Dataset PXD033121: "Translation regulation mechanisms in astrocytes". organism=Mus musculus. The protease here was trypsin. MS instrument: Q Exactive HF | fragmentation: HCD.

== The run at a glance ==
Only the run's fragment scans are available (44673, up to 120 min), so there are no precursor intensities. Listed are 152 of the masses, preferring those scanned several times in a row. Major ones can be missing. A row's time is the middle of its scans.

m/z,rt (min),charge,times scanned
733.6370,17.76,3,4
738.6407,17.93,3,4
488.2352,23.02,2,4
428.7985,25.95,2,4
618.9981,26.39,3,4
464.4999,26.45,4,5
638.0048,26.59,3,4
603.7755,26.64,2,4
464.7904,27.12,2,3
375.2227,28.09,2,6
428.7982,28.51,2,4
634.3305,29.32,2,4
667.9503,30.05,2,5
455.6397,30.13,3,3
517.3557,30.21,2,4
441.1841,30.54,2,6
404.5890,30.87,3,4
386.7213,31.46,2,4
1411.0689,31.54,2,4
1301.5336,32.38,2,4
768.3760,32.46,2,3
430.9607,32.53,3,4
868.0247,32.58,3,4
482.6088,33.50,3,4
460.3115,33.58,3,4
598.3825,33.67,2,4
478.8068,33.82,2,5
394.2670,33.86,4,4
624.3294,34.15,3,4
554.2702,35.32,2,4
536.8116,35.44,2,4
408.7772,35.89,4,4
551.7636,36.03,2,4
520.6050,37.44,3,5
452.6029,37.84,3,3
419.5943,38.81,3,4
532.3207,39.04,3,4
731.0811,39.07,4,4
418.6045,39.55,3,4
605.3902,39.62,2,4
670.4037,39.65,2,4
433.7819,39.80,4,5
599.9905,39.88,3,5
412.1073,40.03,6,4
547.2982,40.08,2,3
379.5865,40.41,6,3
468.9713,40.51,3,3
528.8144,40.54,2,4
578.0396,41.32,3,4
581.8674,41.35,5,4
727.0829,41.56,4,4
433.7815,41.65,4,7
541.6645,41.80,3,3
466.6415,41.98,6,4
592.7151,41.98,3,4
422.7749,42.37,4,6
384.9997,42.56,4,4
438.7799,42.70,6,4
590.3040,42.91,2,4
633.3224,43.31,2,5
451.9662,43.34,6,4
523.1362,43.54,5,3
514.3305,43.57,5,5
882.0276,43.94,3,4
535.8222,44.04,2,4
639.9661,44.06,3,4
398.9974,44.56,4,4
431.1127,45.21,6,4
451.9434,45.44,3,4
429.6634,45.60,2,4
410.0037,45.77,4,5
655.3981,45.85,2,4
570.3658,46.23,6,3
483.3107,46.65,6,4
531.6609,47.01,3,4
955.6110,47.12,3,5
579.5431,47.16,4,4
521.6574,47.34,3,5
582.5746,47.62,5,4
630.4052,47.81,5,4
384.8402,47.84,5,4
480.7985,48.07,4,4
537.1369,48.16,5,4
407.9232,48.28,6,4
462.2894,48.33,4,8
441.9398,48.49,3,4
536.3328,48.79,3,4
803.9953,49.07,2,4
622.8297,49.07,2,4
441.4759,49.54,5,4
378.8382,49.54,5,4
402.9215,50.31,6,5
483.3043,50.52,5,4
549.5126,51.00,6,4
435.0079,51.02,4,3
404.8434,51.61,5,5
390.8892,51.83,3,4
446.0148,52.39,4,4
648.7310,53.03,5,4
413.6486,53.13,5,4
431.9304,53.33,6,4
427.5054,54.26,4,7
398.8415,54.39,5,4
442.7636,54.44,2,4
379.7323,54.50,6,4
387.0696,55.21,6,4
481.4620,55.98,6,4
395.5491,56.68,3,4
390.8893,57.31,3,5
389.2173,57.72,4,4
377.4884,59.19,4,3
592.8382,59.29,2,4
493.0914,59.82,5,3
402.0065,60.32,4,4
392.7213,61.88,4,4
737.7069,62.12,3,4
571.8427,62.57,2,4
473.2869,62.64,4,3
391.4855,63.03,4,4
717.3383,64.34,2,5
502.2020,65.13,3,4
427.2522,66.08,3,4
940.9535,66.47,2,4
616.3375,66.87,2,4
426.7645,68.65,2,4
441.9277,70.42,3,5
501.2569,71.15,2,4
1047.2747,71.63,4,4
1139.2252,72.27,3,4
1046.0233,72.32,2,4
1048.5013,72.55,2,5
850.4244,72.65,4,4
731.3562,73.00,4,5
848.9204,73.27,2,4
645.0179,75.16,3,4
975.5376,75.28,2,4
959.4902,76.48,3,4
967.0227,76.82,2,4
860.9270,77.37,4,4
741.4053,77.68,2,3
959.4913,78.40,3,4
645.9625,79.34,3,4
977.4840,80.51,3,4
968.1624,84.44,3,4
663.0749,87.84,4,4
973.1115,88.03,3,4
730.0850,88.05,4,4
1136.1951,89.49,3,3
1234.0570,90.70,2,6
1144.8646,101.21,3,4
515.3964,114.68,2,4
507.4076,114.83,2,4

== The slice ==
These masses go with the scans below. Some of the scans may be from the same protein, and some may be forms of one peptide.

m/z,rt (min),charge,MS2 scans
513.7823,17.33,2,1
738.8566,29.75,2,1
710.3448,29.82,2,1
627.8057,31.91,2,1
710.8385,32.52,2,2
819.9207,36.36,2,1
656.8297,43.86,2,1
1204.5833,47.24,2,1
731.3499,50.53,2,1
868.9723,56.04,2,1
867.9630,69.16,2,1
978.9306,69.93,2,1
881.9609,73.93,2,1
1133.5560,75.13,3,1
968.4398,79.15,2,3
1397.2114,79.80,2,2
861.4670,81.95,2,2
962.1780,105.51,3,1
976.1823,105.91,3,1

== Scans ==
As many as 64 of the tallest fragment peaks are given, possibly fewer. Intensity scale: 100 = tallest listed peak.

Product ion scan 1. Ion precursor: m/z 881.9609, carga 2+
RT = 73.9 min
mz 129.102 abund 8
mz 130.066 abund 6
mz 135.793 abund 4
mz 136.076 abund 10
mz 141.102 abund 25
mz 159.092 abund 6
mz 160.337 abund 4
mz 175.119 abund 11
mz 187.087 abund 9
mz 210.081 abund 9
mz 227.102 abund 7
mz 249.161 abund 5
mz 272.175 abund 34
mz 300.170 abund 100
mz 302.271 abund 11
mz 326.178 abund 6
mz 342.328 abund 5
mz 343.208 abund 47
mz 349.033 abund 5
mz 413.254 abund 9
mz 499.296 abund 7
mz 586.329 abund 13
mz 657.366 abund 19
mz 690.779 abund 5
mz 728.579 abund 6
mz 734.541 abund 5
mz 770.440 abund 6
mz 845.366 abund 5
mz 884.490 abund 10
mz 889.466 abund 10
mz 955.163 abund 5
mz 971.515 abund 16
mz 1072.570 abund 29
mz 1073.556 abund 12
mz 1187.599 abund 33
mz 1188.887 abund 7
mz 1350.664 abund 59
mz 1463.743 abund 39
Best hit: LWIYS(+27.99)TSNLASGVPAR (confidence 90%)
From: Immunoglobulin kappa variable 4-57 (Igkv4-57, A0A0A6YYE7)
Peak annotations:
Imm-Y: 136.076
Imm-W: 159.092
y1: 175.119
a2: 272.175
b2: 300.170
y3-NH3: 326.178
y3: 343.208
b3: 413.254
y5: 499.296
y6: 586.329
y7: 657.366
y9: 884.490
y10: 971.515
y11: 1072.570
y12: 1187.599
y13: 1350.664
y14: 1463.743

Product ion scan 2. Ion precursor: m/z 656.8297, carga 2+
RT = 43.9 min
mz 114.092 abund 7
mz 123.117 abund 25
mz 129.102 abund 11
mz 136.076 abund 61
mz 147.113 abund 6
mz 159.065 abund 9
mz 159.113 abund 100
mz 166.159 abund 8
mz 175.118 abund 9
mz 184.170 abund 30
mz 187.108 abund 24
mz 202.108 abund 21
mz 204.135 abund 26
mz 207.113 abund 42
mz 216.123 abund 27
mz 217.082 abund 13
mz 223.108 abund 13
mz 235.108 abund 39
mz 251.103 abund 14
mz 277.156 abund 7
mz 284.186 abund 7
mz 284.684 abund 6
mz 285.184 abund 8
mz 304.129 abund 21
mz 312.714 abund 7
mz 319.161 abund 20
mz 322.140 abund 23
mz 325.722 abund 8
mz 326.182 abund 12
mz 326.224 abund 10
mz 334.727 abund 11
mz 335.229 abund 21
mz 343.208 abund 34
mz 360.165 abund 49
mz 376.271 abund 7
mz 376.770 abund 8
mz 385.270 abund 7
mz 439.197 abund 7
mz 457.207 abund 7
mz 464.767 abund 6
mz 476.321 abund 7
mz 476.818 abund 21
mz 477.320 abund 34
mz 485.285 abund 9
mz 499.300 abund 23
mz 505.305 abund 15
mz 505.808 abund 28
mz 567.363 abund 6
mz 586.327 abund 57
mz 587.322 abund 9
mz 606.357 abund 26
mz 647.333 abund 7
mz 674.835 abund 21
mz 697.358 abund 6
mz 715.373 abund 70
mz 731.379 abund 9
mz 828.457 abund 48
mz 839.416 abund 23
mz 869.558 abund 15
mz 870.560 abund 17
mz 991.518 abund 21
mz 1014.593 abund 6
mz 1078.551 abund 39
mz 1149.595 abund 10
Best hit: YASYLESGVPAR (confidence 99%)
From: Rheumatoid factor RF10-2 (Ig Vkappa, Q65ZN3)
Peak annotations:
Imm-Y: 136.076
y1: 175.118
a2: 207.113
b2: 235.108
b3-H2O: 304.129
b3: 322.140
y3-NH3: 326.182
y3: 343.208
y5: 499.300
y6: 586.327
y7-H2O: 697.358
y7: 715.373
y8: 828.457
y9: 991.518
y10: 1078.551
y11: 1149.595

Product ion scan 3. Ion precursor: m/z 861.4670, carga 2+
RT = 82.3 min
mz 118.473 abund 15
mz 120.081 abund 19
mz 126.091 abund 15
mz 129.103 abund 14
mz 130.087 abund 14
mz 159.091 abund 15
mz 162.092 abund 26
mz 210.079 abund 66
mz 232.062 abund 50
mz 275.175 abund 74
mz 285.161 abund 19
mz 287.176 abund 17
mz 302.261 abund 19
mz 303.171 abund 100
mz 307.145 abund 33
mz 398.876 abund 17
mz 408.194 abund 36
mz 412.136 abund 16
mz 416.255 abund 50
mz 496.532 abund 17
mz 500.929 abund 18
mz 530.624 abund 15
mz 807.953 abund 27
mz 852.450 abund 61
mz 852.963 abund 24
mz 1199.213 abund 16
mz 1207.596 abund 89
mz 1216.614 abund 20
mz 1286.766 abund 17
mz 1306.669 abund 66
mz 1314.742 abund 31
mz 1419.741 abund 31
Best hit: (+42.01)-FLLVSAGDRVTITC(+57.02)K (confidence 35%)
From: Immunoglobulin kappa variable 6-32 (Igkv6-32, A0A140T8N9), if the peptide is right
Peak annotations:
Imm-F: 120.081
y1-H2O: 129.103
y1-NH3: 130.087
a1: 162.092
a2: 275.175
b2-H2O: 285.161
b2: 303.171
y2: 307.145
y3: 408.194
b3: 416.255
precursor-H2O(2+): 852.450
precursor-NH3(2+): 852.963
y11: 1207.596
y12: 1306.669
b12: 1314.742
y13: 1419.741

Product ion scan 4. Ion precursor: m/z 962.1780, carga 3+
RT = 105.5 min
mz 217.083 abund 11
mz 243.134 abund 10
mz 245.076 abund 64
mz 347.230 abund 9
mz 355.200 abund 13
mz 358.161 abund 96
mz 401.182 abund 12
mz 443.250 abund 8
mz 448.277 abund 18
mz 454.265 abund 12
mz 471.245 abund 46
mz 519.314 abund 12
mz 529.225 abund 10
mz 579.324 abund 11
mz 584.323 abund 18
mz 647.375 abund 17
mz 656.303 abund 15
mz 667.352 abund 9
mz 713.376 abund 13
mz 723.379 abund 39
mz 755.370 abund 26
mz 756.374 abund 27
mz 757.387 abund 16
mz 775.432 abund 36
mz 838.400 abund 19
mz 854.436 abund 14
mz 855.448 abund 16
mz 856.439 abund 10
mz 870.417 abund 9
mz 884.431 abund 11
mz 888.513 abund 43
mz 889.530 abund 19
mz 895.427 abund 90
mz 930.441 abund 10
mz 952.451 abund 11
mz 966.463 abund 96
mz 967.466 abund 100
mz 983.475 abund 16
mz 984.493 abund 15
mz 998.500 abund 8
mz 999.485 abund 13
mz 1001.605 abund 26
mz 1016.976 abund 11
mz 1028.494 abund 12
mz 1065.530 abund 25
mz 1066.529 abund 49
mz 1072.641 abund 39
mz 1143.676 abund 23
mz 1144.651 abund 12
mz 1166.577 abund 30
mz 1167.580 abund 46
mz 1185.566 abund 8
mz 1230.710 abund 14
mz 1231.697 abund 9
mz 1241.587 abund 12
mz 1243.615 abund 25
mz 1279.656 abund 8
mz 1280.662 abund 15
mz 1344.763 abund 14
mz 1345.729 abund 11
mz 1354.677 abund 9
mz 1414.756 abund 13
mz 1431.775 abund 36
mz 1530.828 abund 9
Best hit: DELILEGNDIELVSNSAALIQQATTVK (confidence 99%)
From: Large ribosomal subunit protein uL6 (Rpl9, P51410)
Peak annotations:
a2: 217.083
b2: 245.076
y3: 347.230
b3: 358.161
a4: 443.250
y4: 448.277
b4: 471.245
y5: 519.314
b5: 584.323
y6: 647.375
b6: 713.376
y7: 775.432
a8: 856.439
b8: 884.431
y8: 888.513
y9: 1001.605
y10: 1072.641
y11: 1143.676
y12: 1230.710
b11: 1241.587
y13: 1344.763
b12: 1354.677
y14-NH3: 1414.756
y14: 1431.775
y15: 1530.828

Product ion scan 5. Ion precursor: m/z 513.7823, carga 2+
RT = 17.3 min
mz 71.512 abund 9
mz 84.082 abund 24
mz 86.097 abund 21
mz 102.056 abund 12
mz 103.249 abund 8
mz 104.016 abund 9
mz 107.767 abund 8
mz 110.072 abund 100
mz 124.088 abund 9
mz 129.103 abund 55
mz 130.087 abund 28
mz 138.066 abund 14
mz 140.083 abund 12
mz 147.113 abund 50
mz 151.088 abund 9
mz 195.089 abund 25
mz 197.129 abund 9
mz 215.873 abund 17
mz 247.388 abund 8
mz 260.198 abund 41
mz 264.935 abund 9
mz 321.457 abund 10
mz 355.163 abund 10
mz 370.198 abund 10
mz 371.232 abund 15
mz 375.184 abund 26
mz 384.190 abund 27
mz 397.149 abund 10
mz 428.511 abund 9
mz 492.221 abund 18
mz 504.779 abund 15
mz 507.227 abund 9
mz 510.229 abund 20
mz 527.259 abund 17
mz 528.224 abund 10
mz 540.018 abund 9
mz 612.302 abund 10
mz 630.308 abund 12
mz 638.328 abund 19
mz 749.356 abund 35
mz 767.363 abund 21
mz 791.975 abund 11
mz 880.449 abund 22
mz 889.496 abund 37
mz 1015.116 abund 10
Best hit: HGDSLKEIK (confidence 99%)
From: Keratin, type II cytoskeletal 2 epidermal (KRT2, P35908, Homo sapiens) (or a close relative), a common contaminant
Peak annotations:
Imm-K-NH3: 84.082
Imm-L/I: 86.097
Imm-E: 102.056
Imm-H: 110.072
y1-H2O: 129.103
y1-NH3: 130.087
y1: 147.113
b2: 195.089
y2: 260.198
y3-H2O: 371.232
b7-H2O(2+): 375.184
b7(2+): 384.190
b4: 397.149
b5-H2O: 492.221
precursor-H2O(2+): 504.779
b5: 510.229
b6: 638.328
b7-H2O: 749.356
b7: 767.363
b8: 880.449
y8: 889.496

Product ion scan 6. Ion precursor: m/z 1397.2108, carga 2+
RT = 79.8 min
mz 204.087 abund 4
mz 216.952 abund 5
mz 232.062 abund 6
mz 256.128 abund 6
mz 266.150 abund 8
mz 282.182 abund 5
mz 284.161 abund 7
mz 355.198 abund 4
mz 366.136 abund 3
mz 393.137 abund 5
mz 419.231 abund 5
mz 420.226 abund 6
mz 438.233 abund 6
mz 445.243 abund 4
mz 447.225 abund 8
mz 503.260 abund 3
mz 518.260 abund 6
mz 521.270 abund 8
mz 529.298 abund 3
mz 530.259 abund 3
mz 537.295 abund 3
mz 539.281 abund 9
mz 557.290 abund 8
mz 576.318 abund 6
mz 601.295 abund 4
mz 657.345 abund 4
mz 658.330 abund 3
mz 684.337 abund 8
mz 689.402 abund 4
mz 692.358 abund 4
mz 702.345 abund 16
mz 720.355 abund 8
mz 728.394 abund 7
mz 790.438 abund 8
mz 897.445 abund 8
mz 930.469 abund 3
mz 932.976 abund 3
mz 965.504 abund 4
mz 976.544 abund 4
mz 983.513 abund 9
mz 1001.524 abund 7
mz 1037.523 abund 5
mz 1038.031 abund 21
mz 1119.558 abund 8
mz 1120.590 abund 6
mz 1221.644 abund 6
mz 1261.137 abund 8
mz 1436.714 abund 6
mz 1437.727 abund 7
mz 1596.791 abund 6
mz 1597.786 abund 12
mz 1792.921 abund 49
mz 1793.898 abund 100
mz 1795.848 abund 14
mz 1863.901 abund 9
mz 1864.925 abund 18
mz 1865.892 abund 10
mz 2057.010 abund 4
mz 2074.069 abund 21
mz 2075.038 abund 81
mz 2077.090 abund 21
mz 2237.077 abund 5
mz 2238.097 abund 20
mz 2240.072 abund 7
Best hit: TTAPSVYPLAPVC(+57.02)GGTTGSSVTLGC(+57.02)LVK (confidence 90%)
From: Igh protein (Igh, Q58E56)
Peak annotations:
b3-H2O: 256.128
internal PSV-H2O: 266.150
internal PSV: 284.161
internal APSV: 355.198
internal YPLA: 445.243
a6: 529.298
b6-H2O: 539.281
b6: 557.290
y5: 576.318
y6: 689.402
a7: 692.358
b7-H2O: 702.345
b7: 720.355
y7: 790.438
b9: 930.469
y9: 976.544
b10-H2O: 983.513
b10: 1001.524
y21(2+): 1037.523
y11: 1120.590
y12: 1221.644
y15: 1436.714
y15 isotope: 1437.727
y16: 1596.791
y18: 1792.921
y19: 1863.901
y21-NH3: 2057.010
y21: 2074.069
y22: 2237.077

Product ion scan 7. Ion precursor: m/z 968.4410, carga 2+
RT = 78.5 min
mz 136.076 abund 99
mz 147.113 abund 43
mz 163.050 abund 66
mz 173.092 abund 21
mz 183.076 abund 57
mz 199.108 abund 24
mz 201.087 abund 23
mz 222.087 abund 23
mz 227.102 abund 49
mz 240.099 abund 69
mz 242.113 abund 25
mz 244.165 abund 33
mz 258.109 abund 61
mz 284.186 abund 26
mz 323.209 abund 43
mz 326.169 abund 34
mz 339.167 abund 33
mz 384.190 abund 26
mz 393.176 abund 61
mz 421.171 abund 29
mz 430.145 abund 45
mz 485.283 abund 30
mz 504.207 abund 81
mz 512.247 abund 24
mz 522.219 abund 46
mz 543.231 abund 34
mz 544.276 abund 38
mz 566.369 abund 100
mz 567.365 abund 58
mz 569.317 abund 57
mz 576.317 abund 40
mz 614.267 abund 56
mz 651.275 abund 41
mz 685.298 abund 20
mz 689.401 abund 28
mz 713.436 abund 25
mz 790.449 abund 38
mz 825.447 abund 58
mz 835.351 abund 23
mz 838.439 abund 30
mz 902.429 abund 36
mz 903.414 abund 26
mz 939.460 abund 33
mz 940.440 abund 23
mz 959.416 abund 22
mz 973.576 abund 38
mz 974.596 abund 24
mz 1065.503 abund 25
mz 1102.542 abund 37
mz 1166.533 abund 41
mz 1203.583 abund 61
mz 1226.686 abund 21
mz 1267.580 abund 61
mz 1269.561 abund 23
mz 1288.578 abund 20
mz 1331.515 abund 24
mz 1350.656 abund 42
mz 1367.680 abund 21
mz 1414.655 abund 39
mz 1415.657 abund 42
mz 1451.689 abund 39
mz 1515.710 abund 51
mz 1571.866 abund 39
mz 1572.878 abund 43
Best hit: (+42.01)-ASGYTFTTYWM(+15.99)HWVK (confidence 80%); else (+42.01)-ASGYTFTTYW(+15.99)MHWVK (confidence 5%)
Same sequence; the site is what is uncertain.
From: ScFv 6H8 protein (scFv 6H8, Q7TQM2)
Peak annotations, assuming the first:
Imm-Y: 136.076
y1: 147.113
a2: 173.092
b2-H2O: 183.076
b2: 201.087
b3-H2O: 240.099
b3: 258.109
a4: 393.176
b4: 421.171
b5-H2O: 504.207
b5: 522.219
y4: 569.317
b6-H2O: 651.275
y6-CH4SO: 838.439
y6: 902.429
y14-NH3(2+): 903.414
precursor-H2O(2+): 959.416
y7: 1065.503
y8-CH4SO: 1102.542
y8: 1166.533
y9: 1267.580
y10-CH4SO: 1350.656
y10: 1414.655
y10 isotope: 1415.657
y11: 1515.710

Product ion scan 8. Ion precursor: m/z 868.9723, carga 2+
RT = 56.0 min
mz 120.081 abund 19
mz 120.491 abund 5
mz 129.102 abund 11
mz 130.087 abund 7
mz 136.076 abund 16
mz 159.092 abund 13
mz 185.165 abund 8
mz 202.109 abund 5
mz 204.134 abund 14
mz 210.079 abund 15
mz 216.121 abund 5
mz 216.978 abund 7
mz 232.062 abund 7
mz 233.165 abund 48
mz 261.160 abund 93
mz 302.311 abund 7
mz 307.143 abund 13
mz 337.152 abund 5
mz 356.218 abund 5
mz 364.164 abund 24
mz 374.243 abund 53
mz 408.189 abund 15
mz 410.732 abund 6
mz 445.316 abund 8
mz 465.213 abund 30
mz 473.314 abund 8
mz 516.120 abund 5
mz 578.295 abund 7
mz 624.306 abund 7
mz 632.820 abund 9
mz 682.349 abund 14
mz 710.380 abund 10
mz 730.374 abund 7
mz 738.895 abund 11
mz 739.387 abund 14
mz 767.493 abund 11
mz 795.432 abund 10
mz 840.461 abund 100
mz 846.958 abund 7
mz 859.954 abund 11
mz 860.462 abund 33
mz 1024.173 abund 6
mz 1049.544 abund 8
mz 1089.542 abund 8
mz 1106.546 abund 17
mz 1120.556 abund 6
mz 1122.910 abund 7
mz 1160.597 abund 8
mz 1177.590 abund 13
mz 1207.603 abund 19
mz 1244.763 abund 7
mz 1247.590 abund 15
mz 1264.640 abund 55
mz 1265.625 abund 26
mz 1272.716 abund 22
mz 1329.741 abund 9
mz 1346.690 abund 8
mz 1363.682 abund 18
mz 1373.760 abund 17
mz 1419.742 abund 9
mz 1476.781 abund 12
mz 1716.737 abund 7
Best hit: unidentified

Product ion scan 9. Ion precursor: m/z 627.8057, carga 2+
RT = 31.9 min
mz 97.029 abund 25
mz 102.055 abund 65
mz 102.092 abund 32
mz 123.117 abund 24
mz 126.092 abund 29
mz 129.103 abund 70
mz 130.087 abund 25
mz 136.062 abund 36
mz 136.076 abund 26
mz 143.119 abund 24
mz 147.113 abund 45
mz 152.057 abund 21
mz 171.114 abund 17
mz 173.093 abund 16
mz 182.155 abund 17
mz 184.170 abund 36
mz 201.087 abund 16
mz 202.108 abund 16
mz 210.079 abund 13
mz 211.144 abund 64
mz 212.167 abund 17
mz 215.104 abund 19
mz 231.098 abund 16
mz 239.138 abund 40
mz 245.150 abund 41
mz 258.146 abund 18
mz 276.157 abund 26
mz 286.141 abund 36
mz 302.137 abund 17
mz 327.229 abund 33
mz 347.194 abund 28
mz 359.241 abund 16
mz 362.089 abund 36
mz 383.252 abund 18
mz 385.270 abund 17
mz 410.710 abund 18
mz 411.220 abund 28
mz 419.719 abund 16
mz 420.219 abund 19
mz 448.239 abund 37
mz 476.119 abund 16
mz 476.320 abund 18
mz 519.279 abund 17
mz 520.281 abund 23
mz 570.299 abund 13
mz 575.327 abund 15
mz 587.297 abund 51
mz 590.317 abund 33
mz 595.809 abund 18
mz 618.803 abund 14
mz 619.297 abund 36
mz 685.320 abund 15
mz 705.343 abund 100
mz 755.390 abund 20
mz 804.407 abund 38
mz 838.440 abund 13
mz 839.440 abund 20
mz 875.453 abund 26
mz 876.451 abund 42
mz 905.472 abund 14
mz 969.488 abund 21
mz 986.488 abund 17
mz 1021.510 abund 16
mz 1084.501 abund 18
Best hit: (+42.01)-KDVDNAYM(+15.99)IK (confidence 60%); else K(+42.01)DVDNAYM(+15.99)IK (confidence 30%)
Same sequence; the site is what is uncertain.
From: Keratin, type II cytoskeletal 2 epidermal (KRT2, P35908, Homo sapiens) (or a close relative), a common contaminant
Peak annotations, assuming the first:
y1-H2O: 129.103
y1-NH3: 130.087
Imm-Y: 136.076
a1: 143.119
y1: 147.113
b1: 171.114
a2: 258.146
b2: 286.141
y4: 570.299
precursor-CH4SO(2+): 595.809
precursor-H2O(2+): 618.803
precursor-NH3(2+): 619.297
b6: 685.320
y6: 755.390
y8-CH4SO: 905.472
y8: 969.488
y9: 1084.501

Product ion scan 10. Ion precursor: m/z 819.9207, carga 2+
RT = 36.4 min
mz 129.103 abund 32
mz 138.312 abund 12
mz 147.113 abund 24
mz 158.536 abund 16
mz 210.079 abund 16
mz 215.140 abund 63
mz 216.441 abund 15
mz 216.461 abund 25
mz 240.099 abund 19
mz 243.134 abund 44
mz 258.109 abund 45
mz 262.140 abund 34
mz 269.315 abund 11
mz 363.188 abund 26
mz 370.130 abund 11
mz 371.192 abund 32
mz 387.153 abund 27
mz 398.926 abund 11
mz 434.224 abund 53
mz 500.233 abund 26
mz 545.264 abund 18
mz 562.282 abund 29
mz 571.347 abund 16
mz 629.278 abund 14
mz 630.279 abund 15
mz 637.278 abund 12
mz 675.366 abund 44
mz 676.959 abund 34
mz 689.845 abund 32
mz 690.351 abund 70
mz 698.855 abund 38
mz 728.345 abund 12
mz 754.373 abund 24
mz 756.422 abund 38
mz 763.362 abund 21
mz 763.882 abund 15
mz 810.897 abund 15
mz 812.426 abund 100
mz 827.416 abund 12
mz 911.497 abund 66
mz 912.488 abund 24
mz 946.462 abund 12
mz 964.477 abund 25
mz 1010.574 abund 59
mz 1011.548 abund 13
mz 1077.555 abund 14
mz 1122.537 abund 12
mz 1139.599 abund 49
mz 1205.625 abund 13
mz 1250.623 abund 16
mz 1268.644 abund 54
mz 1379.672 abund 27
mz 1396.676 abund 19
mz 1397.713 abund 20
Best hit: LEQEEVVHLQATDK (confidence 99%)
From: Complement C1q subcomponent subunit B (C1qb, P14106)
Peak annotations:
y1-H2O: 129.103
y1: 147.113
a2: 215.140
internal EQ-H2O: 240.099
b2: 243.134
internal EQ: 258.109
y2: 262.140
y3: 363.188
b3: 371.192
internal EQE: 387.153
y4: 434.224
b4: 500.233
y5-NH3: 545.264
y5: 562.282
b5: 629.278
y6: 675.366
y12-H2O(2+): 689.845
y12-NH3(2+): 690.351
y12(2+): 698.855
b6: 728.345
y13-H2O(2+): 754.373
y7: 812.426
b7: 827.416
y8: 911.497
b8-H2O: 946.462
b8: 964.477
y9: 1010.574
b9: 1077.555
y10: 1139.599
b10: 1205.625
y11-H2O: 1250.623
y11: 1268.644
y12-NH3: 1379.672

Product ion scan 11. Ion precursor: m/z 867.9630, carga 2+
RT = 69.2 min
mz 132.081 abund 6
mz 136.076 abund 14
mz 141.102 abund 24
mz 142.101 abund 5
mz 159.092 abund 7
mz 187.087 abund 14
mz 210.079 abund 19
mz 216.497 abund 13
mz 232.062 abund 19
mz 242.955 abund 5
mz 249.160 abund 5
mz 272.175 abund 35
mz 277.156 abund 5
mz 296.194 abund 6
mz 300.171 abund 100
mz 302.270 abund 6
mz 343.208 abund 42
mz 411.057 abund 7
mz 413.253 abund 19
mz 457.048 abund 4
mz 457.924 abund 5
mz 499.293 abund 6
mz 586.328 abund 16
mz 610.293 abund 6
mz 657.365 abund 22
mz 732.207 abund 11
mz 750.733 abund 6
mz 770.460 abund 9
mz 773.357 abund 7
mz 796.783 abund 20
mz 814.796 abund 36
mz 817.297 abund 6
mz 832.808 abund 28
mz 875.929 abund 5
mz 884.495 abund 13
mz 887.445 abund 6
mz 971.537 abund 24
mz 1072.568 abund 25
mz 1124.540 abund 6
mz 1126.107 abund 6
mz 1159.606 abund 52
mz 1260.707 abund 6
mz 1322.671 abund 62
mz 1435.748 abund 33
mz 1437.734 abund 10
Compared with scan 1, this peptide measures about 28.00 Da lighter. Shared peaks include that scan's b3, y3, y5, y6, y7, y9, y10 and y11. Shifted by that mass: scan 1's y12 to 1159.606, y13 to 1322.671, y14 to 1435.748.
Best hit: LWIYSTSNLASGVPAR (confidence 99%)
From: Immunoglobulin kappa variable 4-57 (Igkv4-57, A0A0A6YYE7)
Peak annotations:
Imm-Y: 136.076
Imm-W: 159.092
internal IY-CO: 249.160
a2: 272.175
internal IY: 277.156
b2: 300.171
y3: 343.208
b3: 413.253
y5: 499.293
y6: 586.328
y7: 657.365
y8: 770.460
y9: 884.495
y10: 971.537
y11: 1072.568
y12: 1159.606
y13: 1322.671
y14: 1435.748

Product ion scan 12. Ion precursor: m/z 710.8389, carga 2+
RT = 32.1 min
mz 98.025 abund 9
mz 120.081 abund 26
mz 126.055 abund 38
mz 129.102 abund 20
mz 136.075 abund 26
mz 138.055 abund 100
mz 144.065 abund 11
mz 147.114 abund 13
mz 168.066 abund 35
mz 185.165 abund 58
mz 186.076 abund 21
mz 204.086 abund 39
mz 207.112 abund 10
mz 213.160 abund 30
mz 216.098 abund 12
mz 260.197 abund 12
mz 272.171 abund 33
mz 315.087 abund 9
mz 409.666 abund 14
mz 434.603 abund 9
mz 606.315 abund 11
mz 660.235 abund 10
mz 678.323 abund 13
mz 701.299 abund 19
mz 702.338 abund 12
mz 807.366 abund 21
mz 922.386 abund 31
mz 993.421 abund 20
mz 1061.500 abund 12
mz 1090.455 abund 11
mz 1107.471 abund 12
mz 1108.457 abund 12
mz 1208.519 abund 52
Best hit: VITNAN(+0.98)ENYEPR (confidence 99%)
From: Complement C1q subcomponent subunit B (C1qb, P14106)
Peak annotations:
Imm-Y: 136.075
a2: 185.165
b2: 213.160
internal TN: 216.098
y2: 272.171
y5: 678.323
precursor-NH3(2+): 702.338
y6: 807.366
y7: 922.386
y8: 993.421
y9-NH3: 1090.455
y9: 1107.471
y10: 1208.519

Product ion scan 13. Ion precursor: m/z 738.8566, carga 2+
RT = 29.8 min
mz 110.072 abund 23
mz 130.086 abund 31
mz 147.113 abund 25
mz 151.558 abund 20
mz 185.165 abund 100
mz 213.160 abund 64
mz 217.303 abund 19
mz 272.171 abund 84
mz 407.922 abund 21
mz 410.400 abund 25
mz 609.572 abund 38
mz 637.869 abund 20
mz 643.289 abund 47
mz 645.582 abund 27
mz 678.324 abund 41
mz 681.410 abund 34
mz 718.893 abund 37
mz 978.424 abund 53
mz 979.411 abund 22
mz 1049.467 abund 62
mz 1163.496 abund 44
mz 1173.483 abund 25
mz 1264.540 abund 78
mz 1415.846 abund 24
Relative to scan 12, this peptide measures about 56.04 Da heavier. Recurring here: that scan's b2, y2 and y5. Moved by the same mass: that scan's y7 to 978.424, y8 to 1049.467, y9 to 1163.496, y10 to 1264.540.
Best hit: VITNANE(+57.02)NYEPR (confidence 70%)
From: Complement C1q subcomponent subunit B (C1qb, P14106), if the peptide is right
Peak annotations:
a2: 185.165
b2: 213.160
y2: 272.171
y5: 678.324
y7: 978.424
y8: 1049.467
y9: 1163.496
y10: 1264.540

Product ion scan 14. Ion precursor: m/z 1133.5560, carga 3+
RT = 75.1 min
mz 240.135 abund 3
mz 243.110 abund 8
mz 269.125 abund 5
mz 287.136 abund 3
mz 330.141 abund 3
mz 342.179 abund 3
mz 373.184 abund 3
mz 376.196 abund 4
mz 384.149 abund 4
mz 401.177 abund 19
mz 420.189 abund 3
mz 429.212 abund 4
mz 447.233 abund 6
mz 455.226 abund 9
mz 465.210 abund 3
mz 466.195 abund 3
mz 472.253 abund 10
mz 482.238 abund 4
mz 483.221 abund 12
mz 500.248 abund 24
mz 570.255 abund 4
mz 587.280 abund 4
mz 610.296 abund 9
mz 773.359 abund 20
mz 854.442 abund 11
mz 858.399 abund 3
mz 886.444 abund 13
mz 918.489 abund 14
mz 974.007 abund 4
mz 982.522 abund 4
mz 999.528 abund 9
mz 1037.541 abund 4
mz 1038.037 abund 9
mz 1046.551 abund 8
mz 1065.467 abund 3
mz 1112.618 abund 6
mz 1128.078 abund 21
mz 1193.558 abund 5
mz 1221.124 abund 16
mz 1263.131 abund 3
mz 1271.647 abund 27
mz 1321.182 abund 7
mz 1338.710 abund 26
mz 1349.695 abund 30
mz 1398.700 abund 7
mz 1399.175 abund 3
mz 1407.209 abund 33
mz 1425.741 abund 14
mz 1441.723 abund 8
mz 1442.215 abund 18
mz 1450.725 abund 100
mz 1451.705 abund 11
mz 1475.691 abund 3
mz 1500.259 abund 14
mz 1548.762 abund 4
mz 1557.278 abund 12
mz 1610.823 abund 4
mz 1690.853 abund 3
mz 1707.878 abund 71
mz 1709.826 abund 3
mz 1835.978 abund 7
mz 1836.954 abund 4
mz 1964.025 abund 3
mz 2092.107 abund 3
Best hit: AGERARALEAALAFYTMLSEAGAC(+57.02)GLWVEEK(+27.99) (confidence 30%)
From: Spectrin beta chain (Sptbn2, Q68FG2), if the peptide is right
Peak annotations: nothing assigned

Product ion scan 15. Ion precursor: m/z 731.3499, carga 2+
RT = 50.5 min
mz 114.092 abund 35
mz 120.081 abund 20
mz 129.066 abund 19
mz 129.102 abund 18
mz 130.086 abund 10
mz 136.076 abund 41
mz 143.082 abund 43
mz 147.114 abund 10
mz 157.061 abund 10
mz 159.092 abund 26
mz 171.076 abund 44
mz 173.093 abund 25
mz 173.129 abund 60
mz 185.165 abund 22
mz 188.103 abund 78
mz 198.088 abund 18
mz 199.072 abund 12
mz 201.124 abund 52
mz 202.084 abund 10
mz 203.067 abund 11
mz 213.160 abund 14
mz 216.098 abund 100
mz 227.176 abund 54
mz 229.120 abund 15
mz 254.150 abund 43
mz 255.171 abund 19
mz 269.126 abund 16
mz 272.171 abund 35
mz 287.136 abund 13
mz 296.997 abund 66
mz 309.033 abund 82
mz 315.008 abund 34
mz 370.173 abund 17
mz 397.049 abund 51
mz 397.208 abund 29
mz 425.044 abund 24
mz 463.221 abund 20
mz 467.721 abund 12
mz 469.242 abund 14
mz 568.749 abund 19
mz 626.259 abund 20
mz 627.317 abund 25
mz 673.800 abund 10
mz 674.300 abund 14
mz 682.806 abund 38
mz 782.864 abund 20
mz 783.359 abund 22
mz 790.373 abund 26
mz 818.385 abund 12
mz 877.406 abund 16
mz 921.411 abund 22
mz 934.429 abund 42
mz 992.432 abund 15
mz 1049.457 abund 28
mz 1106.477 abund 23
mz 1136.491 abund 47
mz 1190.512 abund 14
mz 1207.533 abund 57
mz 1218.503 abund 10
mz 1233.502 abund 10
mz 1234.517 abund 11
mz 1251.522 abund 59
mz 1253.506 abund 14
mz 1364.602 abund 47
Best hit: (+42.01)-VITNANENYEPR (confidence 35%)
From: Complement C1q subcomponent subunit B (C1qb, P14106), if the peptide is right
Peak annotations:
a1: 114.092
Imm-Y: 136.076
a2: 227.176
b2: 255.171
y2: 272.171
y7: 921.411
y8: 992.432
y9: 1106.477
b10: 1190.512
y10: 1207.533

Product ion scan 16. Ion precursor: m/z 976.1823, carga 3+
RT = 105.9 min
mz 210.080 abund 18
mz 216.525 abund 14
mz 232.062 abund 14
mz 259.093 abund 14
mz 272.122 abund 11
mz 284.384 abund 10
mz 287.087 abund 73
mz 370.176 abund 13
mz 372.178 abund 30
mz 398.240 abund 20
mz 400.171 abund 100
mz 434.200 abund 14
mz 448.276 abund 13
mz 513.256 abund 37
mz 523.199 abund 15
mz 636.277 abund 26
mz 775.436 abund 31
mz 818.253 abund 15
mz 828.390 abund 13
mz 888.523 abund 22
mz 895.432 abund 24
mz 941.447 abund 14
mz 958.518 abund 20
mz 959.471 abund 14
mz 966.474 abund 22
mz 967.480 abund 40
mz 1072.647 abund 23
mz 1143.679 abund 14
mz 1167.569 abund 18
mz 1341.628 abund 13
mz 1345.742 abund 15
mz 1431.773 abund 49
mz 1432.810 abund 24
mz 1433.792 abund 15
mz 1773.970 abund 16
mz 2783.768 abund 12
Best hit: (+42.01)-DELILEGNDIELVSNSAALIQQATTVK (confidence 40%)
From: Large ribosomal subunit protein uL6 (Rpl9, P51410), if the peptide is right
Peak annotations:
a2: 259.093
b2: 287.087
a3: 372.178
b3: 400.171
y4: 448.276
b4: 513.256
y7: 775.436
y8: 888.523
y10: 1072.647
y11: 1143.679
y14: 1431.773

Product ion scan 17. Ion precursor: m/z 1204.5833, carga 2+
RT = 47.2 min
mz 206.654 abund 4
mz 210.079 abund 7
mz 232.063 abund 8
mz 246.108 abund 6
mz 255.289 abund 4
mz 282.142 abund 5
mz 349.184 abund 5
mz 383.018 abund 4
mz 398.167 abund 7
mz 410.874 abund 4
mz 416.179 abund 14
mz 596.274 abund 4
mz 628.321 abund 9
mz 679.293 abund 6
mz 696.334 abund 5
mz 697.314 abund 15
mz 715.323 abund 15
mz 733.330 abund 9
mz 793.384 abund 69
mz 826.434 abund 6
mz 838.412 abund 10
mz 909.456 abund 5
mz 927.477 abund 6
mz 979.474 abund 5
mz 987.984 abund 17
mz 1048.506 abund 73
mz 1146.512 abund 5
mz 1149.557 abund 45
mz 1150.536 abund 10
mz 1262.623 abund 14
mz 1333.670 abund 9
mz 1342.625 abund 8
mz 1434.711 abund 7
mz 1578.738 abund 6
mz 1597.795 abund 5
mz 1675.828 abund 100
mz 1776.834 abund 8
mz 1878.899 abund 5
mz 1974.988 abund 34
Best hit: SGTSTPTTPGSTAITPGTPPSYSSR (confidence 90%)
From: Microtubule-associated protein 2 (Map2, P20357)
Peak annotations:
b3: 246.108
internal PPS: 282.142
y3: 349.184
b5-H2O: 416.179
y6-NH3: 679.293
y6: 696.334
b8-H2O: 715.323
b8: 733.330
y7: 793.384
y17(2+): 838.412
y20-NH3(2+): 979.474
y20(2+): 987.984
y10: 1048.506
b13: 1146.512
y11: 1149.557
y12: 1262.623
y13: 1333.670
b15-H2O: 1342.625
y14: 1434.711
b18-H2O: 1597.795
y17: 1675.828
b21-H2O: 1878.899
y20: 1974.988

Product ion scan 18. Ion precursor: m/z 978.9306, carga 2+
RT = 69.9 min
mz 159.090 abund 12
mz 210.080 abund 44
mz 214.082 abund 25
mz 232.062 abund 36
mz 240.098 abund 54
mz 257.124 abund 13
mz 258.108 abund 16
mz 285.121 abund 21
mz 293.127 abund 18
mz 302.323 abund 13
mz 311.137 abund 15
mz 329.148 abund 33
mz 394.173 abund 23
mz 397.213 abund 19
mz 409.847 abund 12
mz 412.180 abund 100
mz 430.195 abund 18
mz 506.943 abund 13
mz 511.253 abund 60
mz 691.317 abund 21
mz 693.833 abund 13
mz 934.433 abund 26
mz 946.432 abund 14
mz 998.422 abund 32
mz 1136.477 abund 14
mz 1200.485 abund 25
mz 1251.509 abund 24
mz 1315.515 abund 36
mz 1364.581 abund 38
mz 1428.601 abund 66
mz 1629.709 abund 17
Best hit: (+42.01)-NTATVLDSDGSYFM(+15.99)YSK (confidence 85%)
From: Igh protein (Igh, Q58E56)
Peak annotations:
b2-H2O: 240.098
b2: 258.108
b3-H2O: 311.137
b3: 329.148
y3: 397.213
b4-H2O: 412.180
b4: 430.195
b5-H2O: 511.253
y5: 691.317
y8-CH4SO: 934.433
y8: 998.422
y10: 1200.485
y11: 1315.515
y12: 1428.601

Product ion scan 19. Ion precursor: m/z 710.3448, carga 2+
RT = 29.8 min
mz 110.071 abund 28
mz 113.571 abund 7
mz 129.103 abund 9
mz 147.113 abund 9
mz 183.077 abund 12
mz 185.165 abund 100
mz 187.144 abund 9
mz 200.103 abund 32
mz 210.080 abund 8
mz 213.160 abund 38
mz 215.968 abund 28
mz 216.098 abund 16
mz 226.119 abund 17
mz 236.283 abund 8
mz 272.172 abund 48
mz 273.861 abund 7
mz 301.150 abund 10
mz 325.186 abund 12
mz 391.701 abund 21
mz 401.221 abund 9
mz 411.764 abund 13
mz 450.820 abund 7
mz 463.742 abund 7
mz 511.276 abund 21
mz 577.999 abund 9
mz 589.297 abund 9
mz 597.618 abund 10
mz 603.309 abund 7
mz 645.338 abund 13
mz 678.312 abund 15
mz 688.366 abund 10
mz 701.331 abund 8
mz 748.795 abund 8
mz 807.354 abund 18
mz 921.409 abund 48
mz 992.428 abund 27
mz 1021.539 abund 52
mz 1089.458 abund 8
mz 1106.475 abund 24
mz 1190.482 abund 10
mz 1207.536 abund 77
Against scan 12, the neutral mass is about 0.99 Da lighter. Shared peaks include scan 12's b2, y2, y5 and y6. Moved by the same mass: that scan's y7 to 921.409, y8 to 992.428, y9 to 1106.475, y10 to 1207.536.
Best hit: VITNANENYEPR (confidence 99%)
From: Complement C1q subcomponent subunit B (C1qb, P14106)
Peak annotations:
a2: 185.165
b2: 213.160
internal TN: 216.098
y2: 272.172
y3: 401.221
y5: 678.312
precursor-H2O(2+): 701.331
y6: 807.354
y7: 921.409
y8: 992.428
y9-NH3: 1089.458
y9: 1106.475
y10: 1207.536

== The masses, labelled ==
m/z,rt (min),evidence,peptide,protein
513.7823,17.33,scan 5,HGDSLKEIK,"KRT2 of Homo sapiens (or a close relative), a contaminant"
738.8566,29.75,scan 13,VITNANE(+57.02)NYEPR (uncertain),"C1qb, if the peptide is right"
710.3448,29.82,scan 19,VITNANENYEPR,C1qb
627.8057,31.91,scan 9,(+42.01)-KDVDNAYM(+15.99)IK (site uncertain),"KRT2 of Homo sapiens (or a close relative), a contaminant"
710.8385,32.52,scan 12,VITNAN(+0.98)ENYEPR,C1qb
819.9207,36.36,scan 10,LEQEEVVHLQATDK,C1qb
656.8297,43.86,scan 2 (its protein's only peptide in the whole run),YASYLESGVPAR,Ig Vkappa (rests on one peptide)
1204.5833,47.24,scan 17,SGTSTPTTPGSTAITPGTPPSYSSR,Map2
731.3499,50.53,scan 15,(+42.01)-VITNANENYEPR (only a guess),"C1qb, if the peptide is right"
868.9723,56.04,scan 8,unknown,-
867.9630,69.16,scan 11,LWIYSTSNLASGVPAR,Igkv4-57
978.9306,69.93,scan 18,(+42.01)-NTATVLDSDGSYFM(+15.99)YSK,Igh
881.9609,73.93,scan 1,LWIYS(+27.99)TSNLASGVPAR,Igkv4-57
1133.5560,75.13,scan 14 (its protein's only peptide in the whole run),AGERARALEAALAFYTMLSEAGAC(+57.02)GLWVEEK(+27.99) (only a guess),"Sptbn2, if the peptide is right (rests on one peptide)"
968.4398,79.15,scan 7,(+42.01)-ASGYTFTTYWM(+15.99)HWVK (site uncertain),scFv 6H8
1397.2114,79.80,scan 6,TTAPSVYPLAPVC(+57.02)GGTTGSSVTLGC(+57.02)LVK,Igh
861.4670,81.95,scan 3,(+42.01)-FLLVSAGDRVTITC(+57.02)K (only a guess),"Igkv6-32, if the peptide is right"
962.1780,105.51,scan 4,DELILEGNDIELVSNSAALIQQATTVK,Rpl9
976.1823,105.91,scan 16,(+42.01)-DELILEGNDIELVSNSAALIQQATTVK (only a guess),"Rpl9, if the peptide is right"

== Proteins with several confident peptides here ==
- Scans 5 and 9: 2 peptides of Keratin, type II cytoskeletal 2 epidermal (KRT2, P35908, Homo sapiens), a common contaminant. These scans cover residues 287-296 and 385-393 of its 639 residues.
- Scans 6 and 18: 2 peptides of Igh protein (Igh, Q58E56). These scans cover residues 145-172 and 423-439 of its 477 residues.
- Scans 10, 12 and 19: 2 peptides of Complement C1q subcomponent subunit B (C1qb, P14106). These scans cover residues 143-154 and 216-229 of its 253 residues. Scans 13 and 15 may belong here too.